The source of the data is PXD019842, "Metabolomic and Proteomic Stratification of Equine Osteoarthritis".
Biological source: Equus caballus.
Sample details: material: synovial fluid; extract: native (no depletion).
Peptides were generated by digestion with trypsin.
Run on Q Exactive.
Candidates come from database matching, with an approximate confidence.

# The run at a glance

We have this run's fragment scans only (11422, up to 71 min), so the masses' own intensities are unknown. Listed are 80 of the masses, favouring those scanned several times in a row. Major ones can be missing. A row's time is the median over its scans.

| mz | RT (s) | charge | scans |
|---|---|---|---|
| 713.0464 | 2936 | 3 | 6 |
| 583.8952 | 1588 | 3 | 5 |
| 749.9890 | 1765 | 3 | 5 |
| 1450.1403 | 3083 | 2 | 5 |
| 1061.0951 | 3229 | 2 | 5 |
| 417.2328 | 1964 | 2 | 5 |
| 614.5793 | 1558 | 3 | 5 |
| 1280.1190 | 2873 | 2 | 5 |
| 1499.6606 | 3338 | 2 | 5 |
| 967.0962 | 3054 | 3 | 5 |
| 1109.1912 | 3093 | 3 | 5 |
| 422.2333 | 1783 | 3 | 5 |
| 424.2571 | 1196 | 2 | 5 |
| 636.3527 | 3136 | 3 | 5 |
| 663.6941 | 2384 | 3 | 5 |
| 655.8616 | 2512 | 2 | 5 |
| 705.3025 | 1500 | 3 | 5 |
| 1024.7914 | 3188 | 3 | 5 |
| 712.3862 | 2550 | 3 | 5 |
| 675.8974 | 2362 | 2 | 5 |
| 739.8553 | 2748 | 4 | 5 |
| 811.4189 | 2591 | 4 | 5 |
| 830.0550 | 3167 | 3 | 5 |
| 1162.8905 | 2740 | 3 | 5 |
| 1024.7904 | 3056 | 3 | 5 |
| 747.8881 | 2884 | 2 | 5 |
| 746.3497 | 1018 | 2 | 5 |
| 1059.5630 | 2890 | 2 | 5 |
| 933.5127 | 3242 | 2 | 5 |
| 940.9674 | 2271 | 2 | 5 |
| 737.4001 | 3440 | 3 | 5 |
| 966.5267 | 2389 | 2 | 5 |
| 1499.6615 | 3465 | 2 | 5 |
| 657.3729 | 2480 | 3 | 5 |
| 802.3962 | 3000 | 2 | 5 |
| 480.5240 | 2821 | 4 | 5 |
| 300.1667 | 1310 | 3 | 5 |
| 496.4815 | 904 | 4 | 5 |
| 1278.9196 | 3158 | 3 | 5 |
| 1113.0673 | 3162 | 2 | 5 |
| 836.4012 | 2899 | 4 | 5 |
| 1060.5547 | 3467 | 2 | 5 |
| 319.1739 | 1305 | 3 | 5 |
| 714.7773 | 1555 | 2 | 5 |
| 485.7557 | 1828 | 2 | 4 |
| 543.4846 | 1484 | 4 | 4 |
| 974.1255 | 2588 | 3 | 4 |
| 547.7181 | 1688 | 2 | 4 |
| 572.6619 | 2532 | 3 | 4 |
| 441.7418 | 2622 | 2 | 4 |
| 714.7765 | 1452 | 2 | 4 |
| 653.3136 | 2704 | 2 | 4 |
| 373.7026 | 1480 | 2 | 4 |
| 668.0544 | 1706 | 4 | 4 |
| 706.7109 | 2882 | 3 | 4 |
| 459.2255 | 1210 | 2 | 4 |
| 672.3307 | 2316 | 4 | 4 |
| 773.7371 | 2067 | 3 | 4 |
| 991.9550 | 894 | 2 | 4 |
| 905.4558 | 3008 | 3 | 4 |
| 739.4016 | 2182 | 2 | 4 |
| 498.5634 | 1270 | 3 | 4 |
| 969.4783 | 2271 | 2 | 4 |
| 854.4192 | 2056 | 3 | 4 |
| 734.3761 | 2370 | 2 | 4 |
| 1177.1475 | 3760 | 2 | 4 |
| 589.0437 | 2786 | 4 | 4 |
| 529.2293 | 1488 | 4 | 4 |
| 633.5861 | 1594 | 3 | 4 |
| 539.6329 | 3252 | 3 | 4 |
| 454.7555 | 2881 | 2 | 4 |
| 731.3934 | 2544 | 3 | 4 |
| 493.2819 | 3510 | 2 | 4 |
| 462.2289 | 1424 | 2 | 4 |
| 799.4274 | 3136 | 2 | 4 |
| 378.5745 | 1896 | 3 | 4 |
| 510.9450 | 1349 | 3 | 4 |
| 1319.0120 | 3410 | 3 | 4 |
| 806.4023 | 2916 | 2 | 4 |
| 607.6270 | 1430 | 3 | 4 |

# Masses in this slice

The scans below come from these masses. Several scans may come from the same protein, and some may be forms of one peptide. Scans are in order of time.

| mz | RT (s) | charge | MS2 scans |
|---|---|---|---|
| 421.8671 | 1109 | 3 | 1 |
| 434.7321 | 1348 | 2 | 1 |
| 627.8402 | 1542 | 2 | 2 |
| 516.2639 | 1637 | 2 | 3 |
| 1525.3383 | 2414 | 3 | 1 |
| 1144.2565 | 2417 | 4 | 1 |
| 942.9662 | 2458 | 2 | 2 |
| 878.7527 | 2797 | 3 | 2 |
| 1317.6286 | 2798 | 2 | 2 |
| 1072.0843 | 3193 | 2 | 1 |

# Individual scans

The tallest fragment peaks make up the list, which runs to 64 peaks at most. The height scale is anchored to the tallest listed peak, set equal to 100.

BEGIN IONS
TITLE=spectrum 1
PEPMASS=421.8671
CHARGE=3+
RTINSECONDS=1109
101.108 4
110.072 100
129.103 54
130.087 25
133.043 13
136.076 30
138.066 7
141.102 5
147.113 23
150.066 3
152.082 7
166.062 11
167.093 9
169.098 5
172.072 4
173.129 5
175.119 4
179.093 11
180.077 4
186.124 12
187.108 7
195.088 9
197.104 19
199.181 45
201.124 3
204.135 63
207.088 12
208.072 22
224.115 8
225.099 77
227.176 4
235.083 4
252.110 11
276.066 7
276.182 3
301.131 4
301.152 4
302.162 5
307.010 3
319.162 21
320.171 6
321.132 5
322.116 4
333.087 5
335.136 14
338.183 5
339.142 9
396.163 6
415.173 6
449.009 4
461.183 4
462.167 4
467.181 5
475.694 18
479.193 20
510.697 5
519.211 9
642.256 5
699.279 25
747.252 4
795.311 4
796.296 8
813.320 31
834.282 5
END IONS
Proposed peptides: {"LISHNGYC(cam)DGK": "very strong, 99%"}
Peak identities: {"y1": 147.11, "y2": 204.14, "y3": 319.16, "y4": 479.19, "y5": 642.26, "y6": 699.28, "y7": 813.32, "y8²⁺": 475.69, "y9²⁺": 519.21, "b2": 227.18, "y1-H2O": 129.10, "y1-NH3": 130.09, "y2-H2O": 186.12, "y2-NH3": 187.11, "y3-H2O": 301.15, "y4-H2O": 461.18, "y4-NH3": 462.17, "y7-H2O": 795.31, "y7-NH3": 796.30, "y8-NH3²⁺": 467.18, "y9-NH3²⁺": 510.70, "a2": 199.18, "NG internal": 172.07, "IS-CO internal": 173.13, "SH-CO internal": 197.10, "IS internal": 201.12, "SH-H2O internal": 207.09, "HN-CO internal": 224.12, "SH internal": 225.10, "HN internal": 252.11, "C(cam)D internal": 276.07, "ISH-H2O internal": 320.17, "SHN-H2O internal": 321.13, "C(cam)DG internal": 333.09, "NGY internal": 335.14, "ISH internal": 338.18, "SHN internal": 339.14, "SHNG internal": 396.16, "immonium K": 101.11, "immonium H": 110.07, "immonium C(cam)": 133.04, "immonium Y": 136.08}

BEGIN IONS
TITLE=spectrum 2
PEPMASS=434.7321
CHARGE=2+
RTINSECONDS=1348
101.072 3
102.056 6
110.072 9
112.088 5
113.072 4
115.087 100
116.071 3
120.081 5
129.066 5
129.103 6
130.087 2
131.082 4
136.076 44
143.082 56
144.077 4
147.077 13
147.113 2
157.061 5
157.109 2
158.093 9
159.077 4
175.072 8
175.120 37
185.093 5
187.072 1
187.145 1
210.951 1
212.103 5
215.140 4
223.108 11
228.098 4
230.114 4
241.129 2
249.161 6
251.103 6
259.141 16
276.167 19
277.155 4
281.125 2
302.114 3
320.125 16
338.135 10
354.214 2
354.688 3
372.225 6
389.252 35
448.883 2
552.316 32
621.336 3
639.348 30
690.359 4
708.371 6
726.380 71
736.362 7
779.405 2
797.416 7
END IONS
Proposed peptides: {"AASSYLTR": "very strong, 99%"}
Peak identities: {"y1": 175.12, "y2": 276.17, "y3": 389.25, "y4": 552.32, "y5": 639.35, "y6": 726.38, "y7": 797.42, "b2": 143.08, "b3": 230.11, "y1-H2O": 157.11, "y1-NH3": 158.09, "y2-NH3": 259.14, "y3-NH3": 372.23, "y5-H2O": 621.34, "y6-H2O": 708.37, "y6-H2O²⁺": 354.69, "y7-H2O": 779.41, "b3-H2O": 212.10, "a2": 115.09, "AS-CO internal": 131.08, "SS-CO internal": 147.08, "SS-H2O internal": 157.06, "AS internal": 159.08, "SS internal": 175.07, "LT-CO internal": 187.15, "LT internal": 215.14, "SY-CO internal": 223.11, "YL-CO internal": 249.16, "SY internal": 251.10, "YL internal": 277.16, "SSY-H2O internal": 320.13, "SSY internal": 338.14, "immonium R-NH3": 112.09, "immonium Y": 136.08}

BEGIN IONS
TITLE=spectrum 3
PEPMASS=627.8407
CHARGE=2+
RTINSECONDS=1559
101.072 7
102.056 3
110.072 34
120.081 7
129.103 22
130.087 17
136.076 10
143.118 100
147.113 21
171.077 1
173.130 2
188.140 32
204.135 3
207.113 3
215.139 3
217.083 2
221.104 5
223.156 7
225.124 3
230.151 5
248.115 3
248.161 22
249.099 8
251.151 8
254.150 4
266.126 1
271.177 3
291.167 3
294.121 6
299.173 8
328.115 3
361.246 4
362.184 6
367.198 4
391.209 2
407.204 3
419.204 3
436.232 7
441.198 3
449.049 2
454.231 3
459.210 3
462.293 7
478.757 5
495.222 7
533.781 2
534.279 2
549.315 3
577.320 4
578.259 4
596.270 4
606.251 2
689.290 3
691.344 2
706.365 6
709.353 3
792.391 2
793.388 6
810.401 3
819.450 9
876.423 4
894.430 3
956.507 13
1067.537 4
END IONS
Proposed peptides: {"(cam)-LQHLEDTLTK": "moderate, 70%", "something else": "very weak, 30%"}
Peak identities: {"y1": 147.11, "y2": 248.16, "y3": 361.25, "y4": 462.29, "y5": 577.32, "y6": 706.37, "y7": 819.45, "y8": 956.51, "y8²⁺": 478.76, "b2": 299.17, "b3": 436.23, "b4": 549.32, "b6": 793.39, "b7": 894.43, "y1-H2O": 129.10, "y1-NH3": 130.09, "y2-H2O": 230.15, "y9-NH3": 1067.54, "y9-H2O²⁺": 533.78, "y9-NH3²⁺": 534.28, "b3-NH3": 419.20, "b7-H2O": 876.42, "a1": 143.12, "a2": 271.18, "TL internal": 215.14, "DT internal": 217.08, "HL-CO internal": 223.16, "HL internal": 251.15, "QH internal": 266.13, "LEDT internal": 459.21, "HLED internal": 495.22, "immonium Q": 101.07, "immonium E": 102.06, "immonium H": 110.07}

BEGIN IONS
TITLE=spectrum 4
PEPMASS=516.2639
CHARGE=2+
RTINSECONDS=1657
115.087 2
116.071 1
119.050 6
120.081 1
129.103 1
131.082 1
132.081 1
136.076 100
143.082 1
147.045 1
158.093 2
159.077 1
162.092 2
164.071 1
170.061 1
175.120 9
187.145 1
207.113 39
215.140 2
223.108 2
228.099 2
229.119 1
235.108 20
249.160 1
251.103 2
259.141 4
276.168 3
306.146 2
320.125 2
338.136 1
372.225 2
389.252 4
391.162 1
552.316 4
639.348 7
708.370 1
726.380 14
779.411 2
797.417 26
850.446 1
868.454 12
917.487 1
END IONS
Relative to scan 2, the neutral mass is about 163.06 Da heavier. Shared peaks include scan 2's y1, y2, y3, y4, y5, y6 and y7. Moved by the same mass: that scan's b2 to 306.15 (b3 here).
Proposed peptides: {"YAASSYLTR": "very strong, 99%"}
Peak identities: {"y1": 175.12, "y2": 276.17, "y3": 389.25, "y4": 552.32, "y5": 639.35, "y6": 726.38, "y7": 797.42, "y8": 868.45, "b2": 235.11, "b3": 306.15, "y1-NH3": 158.09, "y2-NH3": 259.14, "y3-NH3": 372.23, "y6-H2O": 708.37, "y7-H2O": 779.41, "y8-H2O": 850.45, "a2": 207.11, "AA-CO internal": 115.09, "AS-CO internal": 131.08, "AA internal": 143.08, "AS internal": 159.08, "LT-CO internal": 187.15, "LT internal": 215.14, "SY-CO internal": 223.11, "SY internal": 251.10, "SSY-H2O internal": 320.13, "SSY internal": 338.14, "immonium Y": 136.08}

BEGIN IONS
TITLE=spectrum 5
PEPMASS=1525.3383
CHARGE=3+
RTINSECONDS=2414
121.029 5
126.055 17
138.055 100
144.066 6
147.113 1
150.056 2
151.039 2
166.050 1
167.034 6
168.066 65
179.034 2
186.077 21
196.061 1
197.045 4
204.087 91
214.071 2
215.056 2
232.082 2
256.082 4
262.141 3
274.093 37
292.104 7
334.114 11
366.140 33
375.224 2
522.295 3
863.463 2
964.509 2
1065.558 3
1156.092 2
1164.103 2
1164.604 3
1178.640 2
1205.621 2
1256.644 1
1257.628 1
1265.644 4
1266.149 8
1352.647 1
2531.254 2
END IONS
Proposed peptides: {"VLN(HexNAc5Hex4NeuAc2)HSDNQLQLTTGNGLFIDK selected as M+1": "strong, 90%"}
Peak identities: {"y1": 147.11, "y2": 262.14, "y3": 375.22, "y4": 522.30, "y8": 863.46, "y9": 964.51, "y10": 1065.56, "y11": 1178.64, "HexNAc fragment oxonium": 138.06, "HexNAc fragment oxonium": 144.07, "HexNAc-2H2O oxonium": 168.07, "HexNAc-H2O oxonium": 186.08, "HexNAc oxonium": 204.09, "NeuAc-H2O oxonium": 274.09, "NeuAc oxonium": 292.10, "HexHexNAc oxonium": 366.14, "Y0²⁺": 1164.10, "Y1²⁺": 1265.64, "Y0²⁺ iso1": 1164.60, "Y1²⁺ iso1": 1266.15}

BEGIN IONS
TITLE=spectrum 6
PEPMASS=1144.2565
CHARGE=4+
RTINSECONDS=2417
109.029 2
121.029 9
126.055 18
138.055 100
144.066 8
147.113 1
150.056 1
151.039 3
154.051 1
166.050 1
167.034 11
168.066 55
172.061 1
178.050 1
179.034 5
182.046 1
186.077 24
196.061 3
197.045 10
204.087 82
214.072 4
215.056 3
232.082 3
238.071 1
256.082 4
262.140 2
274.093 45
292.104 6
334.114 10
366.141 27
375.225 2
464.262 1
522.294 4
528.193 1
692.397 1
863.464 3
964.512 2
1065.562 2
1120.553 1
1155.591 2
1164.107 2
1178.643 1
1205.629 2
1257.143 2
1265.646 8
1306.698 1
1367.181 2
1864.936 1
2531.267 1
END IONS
Proposed peptides: {"VLN(HexNAc5Hex4NeuAc2)HSDNQLQLTTGNGLFIDK selected as M+1": "strong, 90%"}
Peak identities: {"y1": 147.11, "y2": 262.14, "y3": 375.23, "y4": 522.29, "y6": 692.40, "y8": 863.46, "y9": 964.51, "y10": 1065.56, "y11": 1178.64, "y12": 1306.70, "b4": 464.26, "HexNAc fragment oxonium": 138.06, "HexNAc fragment oxonium": 144.07, "HexNAc-2H2O oxonium": 168.07, "HexNAc-H2O oxonium": 186.08, "HexNAc oxonium": 204.09, "NeuAc-H2O oxonium": 274.09, "NeuAc oxonium": 292.10, "HexHexNAc oxonium": 366.14, "Hex2HexNAc oxonium": 528.19, "Y0²⁺": 1164.11, "Y1²⁺": 1265.65, "Y2²⁺": 1367.18}

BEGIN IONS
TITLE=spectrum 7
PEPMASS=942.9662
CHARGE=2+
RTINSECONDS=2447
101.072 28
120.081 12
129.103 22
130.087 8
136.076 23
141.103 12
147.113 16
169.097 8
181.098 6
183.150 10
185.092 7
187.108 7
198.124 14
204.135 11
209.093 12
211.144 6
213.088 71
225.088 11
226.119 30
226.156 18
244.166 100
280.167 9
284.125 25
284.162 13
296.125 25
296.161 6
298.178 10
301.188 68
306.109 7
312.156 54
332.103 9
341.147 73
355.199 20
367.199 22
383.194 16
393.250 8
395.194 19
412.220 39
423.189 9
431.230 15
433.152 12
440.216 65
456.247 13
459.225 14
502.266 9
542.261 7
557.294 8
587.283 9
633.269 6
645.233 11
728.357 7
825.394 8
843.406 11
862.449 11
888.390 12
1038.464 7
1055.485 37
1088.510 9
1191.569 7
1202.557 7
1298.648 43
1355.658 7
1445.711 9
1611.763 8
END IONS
Proposed peptides: {"GQPGVM(ox)GFPGPKGNDGAPGK selected as M+1": "moderate, 65%", "something else": "very weak, 35%"}
Peak identities: {"y1": 147.11, "y2": 204.14, "y3": 301.19, "y14": 1298.65, "y1-H2O": 129.10, "y1-NH3": 130.09, "y2-NH3": 187.11, "y3-NH3": 284.16, "y4-NH3": 355.20, "y5-NH3": 412.22, "GAP internal": 226.12, "DGAP internal": 341.15, "immonium Q": 101.07, "immonium F": 120.08}

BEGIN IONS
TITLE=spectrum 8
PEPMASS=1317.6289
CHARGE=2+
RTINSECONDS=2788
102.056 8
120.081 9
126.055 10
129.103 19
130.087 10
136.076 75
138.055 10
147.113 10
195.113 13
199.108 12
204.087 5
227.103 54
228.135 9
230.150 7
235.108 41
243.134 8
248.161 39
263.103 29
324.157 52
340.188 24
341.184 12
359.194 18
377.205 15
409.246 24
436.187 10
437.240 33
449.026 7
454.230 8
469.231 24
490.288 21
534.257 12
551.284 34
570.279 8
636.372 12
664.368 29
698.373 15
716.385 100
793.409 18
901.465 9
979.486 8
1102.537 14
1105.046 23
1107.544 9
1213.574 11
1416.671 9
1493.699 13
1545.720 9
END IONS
Proposed peptides: {"DFYPPEINIEWQSNGQPELETK": "very strong, 99%"}
Peak identities: {"y1": 147.11, "y2": 248.16, "y3": 377.21, "y4": 490.29, "y6": 716.39, "y8": 901.47, "y10": 1102.54, "y12": 1416.67, "y13": 1545.72, "y19²⁺": 1105.05, "b2": 263.10, "y1-H2O": 129.10, "y1-NH3": 130.09, "y2-H2O": 230.15, "y3-H2O": 359.19, "y6-H2O": 698.37, "y11-NH3": 1213.57, "a2": 235.11, "PP internal": 195.11, "PE-CO internal": 199.11, "PE internal": 227.10, "IN internal": 228.14, "EI internal": 243.13, "PPE internal": 324.16, "PEI internal": 340.19, "PPEI internal": 437.24, "PEIN internal": 454.23, "PELE internal": 469.23, "PPEIN internal": 551.28, "PELET internal": 570.28, "PPEINI internal": 664.37, "immonium E": 102.06, "immonium F": 120.08, "immonium Y": 136.08}

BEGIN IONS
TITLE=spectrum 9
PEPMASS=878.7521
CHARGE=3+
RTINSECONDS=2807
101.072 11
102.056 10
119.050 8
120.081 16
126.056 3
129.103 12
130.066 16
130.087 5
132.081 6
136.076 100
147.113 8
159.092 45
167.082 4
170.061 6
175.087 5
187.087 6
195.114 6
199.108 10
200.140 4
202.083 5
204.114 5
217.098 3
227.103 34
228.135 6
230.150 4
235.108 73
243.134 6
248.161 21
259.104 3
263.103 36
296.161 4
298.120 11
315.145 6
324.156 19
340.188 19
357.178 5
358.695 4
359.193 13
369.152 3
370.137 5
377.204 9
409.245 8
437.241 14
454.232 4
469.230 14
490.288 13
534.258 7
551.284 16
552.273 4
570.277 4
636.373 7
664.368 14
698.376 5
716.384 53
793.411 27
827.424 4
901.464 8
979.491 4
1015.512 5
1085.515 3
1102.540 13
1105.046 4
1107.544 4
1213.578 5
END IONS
The same neutral mass as scan 8, in a different charge state and at about the same time. Recurring here: that scan's y1, y2, y3, y4, y6, y8, y10 and y19²⁺.
Proposed peptides: {"DFYPPEINIEWQSNGQPELETK": "strong, 90%"}
Peak identities: {"y1": 147.11, "y2": 248.16, "y3": 377.20, "y4": 490.29, "y6": 716.38, "y6²⁺": 358.70, "y8": 901.46, "y9": 1015.51, "y10": 1102.54, "y19²⁺": 1105.05, "b2": 263.10, "y1-H2O": 129.10, "y1-NH3": 130.09, "y2-H2O": 230.15, "y3-H2O": 359.19, "y6-H2O": 698.38, "y7-NH3": 827.42, "y10-NH3": 1085.52, "y11-NH3": 1213.58, "a2": 235.11, "PP internal": 195.11, "PE-CO internal": 199.11, "IN-CO internal": 200.14, "SN internal": 202.08, "PE internal": 227.10, "IN internal": 228.14, "EI internal": 243.13, "SNG internal": 259.10, "WQ internal": 315.15, "PPE internal": 324.16, "PEI internal": 340.19, "EIN internal": 357.18, "PPEI internal": 437.24, "PEIN internal": 454.23, "PELE internal": 469.23, "PPEIN internal": 551.28, "PELET internal": 570.28, "PPEINI internal": 664.37, "immonium Q": 101.07, "immonium E": 102.06, "immonium F": 120.08, "immonium Y": 136.08, "immonium W": 159.09}

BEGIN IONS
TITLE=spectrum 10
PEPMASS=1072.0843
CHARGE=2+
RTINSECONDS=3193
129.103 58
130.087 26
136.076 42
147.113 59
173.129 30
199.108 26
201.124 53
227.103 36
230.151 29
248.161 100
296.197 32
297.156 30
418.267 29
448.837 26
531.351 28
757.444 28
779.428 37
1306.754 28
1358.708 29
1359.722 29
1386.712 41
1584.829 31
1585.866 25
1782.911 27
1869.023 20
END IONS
Proposed peptides: {"LSISGTYDLTSILPELGITK + a sodium ion in place of a proton (+21.982 Da) (site open)": "weak, 40%", "something else": "weak, 60%"}
Peak identities: {"y1": 147.11, "y2": 248.16, "y4": 418.27, "y5": 531.35, "y7": 779.43, "y12": 1306.75, "b2": 201.12, "b17": 1782.91, "y1-H2O": 129.10, "y1-NH3": 130.09, "y2-H2O": 230.15, "b3-H2O": 296.20, "a2": 173.13, "immonium Y": 136.08}

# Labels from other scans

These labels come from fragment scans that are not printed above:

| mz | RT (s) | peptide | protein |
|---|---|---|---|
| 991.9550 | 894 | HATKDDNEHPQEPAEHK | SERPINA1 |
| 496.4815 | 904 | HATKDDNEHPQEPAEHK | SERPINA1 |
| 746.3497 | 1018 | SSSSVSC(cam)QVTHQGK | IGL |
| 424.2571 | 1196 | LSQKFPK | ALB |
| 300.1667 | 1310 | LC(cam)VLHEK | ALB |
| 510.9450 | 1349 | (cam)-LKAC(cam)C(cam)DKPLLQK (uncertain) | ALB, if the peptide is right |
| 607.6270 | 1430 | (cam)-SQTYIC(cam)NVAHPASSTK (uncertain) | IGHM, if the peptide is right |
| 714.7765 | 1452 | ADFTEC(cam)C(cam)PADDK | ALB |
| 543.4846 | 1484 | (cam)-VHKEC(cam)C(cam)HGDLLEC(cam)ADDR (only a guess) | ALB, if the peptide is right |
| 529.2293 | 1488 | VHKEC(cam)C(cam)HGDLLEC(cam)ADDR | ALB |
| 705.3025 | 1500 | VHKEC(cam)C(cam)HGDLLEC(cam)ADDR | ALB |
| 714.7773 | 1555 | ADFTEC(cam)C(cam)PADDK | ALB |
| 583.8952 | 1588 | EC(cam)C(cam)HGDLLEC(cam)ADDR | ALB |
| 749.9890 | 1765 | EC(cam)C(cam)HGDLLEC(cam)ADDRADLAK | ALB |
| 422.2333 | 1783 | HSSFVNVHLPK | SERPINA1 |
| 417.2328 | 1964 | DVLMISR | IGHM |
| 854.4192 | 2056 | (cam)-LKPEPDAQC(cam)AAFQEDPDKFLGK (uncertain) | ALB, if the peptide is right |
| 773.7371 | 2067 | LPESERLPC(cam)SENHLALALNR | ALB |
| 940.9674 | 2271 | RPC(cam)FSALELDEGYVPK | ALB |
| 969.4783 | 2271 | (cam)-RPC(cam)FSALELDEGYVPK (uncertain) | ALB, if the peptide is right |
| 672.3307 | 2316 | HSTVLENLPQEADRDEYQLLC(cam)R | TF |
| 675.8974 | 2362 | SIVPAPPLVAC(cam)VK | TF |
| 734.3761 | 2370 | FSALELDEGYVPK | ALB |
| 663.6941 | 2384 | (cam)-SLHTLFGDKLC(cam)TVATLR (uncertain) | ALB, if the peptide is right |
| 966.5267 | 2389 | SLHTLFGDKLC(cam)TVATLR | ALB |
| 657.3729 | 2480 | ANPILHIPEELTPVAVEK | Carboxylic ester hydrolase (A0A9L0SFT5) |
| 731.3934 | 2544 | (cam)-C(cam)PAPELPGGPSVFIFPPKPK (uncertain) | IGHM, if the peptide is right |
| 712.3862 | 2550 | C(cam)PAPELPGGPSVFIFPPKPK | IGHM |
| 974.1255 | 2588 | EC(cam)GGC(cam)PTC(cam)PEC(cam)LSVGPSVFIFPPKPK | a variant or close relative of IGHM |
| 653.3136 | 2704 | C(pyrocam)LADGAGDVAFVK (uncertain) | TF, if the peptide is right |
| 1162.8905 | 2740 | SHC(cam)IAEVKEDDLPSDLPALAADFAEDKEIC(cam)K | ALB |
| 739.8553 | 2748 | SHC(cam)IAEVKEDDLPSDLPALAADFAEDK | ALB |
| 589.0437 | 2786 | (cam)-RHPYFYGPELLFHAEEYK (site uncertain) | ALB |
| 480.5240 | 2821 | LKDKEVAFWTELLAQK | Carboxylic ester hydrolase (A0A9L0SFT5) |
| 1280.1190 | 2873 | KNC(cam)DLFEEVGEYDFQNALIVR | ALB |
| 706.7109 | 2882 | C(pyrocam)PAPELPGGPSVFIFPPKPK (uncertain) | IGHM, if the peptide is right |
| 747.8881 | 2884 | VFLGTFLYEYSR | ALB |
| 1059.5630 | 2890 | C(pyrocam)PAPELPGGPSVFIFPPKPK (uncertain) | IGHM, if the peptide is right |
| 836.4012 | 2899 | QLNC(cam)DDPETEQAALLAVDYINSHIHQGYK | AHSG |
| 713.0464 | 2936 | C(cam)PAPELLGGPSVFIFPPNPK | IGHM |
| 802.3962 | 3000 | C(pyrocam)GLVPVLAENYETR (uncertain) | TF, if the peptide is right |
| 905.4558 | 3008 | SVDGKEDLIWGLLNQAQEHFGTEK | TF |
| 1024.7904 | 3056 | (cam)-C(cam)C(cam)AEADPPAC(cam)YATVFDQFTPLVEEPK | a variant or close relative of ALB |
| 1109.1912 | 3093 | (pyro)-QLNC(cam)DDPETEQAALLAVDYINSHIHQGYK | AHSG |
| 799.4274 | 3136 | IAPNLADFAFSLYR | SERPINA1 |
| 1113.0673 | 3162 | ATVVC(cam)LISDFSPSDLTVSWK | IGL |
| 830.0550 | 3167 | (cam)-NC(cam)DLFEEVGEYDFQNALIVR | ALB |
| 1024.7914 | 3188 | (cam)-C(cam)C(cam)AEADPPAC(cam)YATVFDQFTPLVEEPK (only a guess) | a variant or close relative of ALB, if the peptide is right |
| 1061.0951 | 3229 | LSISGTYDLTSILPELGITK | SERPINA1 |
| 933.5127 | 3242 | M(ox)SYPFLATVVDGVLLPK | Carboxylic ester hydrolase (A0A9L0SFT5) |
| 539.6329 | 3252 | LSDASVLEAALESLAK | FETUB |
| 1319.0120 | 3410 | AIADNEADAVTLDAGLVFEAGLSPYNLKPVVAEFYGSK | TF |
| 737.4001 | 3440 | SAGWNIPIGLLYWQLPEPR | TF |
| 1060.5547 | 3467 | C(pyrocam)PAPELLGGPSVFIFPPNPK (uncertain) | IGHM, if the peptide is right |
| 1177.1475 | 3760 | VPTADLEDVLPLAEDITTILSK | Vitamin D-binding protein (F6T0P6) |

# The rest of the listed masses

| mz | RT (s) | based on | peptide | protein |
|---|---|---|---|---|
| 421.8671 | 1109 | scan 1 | LISHNGYC(cam)DGK | RBP4 |
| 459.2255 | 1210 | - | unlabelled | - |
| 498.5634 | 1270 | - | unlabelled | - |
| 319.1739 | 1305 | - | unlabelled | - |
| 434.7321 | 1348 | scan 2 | AASSYLTR | IGL |
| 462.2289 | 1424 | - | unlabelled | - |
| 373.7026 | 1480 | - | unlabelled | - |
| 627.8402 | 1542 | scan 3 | (cam)-LQHLEDTLTK (uncertain) | SERPINA1, if the peptide is right |
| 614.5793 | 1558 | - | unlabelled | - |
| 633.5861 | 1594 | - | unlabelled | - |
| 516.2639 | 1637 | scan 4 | YAASSYLTR | IGL |
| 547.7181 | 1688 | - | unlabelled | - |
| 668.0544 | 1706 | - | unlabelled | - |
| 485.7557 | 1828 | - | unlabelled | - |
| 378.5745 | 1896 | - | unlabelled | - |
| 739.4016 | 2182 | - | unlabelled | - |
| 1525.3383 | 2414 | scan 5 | VLN(HexNAc5Hex4NeuAc2)HSDNQLQLTTGNGLFIDK selected as M+1 | a variant or close relative of SERPINA1 |
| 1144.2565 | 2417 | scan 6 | VLN(HexNAc5Hex4NeuAc2)HSDNQLQLTTGNGLFIDK selected as M+1 | a variant or close relative of SERPINA1 |
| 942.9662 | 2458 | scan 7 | GQPGVM(ox)GFPGPKGNDGAPGK selected as M+1 (uncertain) | - |
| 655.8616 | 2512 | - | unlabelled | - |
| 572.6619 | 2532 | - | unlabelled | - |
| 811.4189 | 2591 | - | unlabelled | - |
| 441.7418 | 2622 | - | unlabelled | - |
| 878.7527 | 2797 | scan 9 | DFYPPEINIEWQSNGQPELETK | IGHM |
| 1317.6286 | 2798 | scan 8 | DFYPPEINIEWQSNGQPELETK | IGHM |
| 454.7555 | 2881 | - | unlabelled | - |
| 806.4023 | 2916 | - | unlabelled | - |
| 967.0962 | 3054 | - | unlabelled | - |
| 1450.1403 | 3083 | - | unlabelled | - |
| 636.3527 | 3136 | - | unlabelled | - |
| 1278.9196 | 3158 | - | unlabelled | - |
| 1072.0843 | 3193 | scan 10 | LSISGTYDLTSILPELGITK, carrying a sodium ion in place of a proton (+21.982 Da) at an undetermined site (only a guess) | SERPINA1, if the peptide is right |
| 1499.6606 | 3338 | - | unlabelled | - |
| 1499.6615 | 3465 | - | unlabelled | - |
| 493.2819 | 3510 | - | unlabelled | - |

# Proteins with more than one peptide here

- Scans 2 and 4: 2 peptides of Immmunoglobulin lambda light chain variable region (IGL, A0A0A1E6K4). These scans cover residues 196-204 of its 225 residues.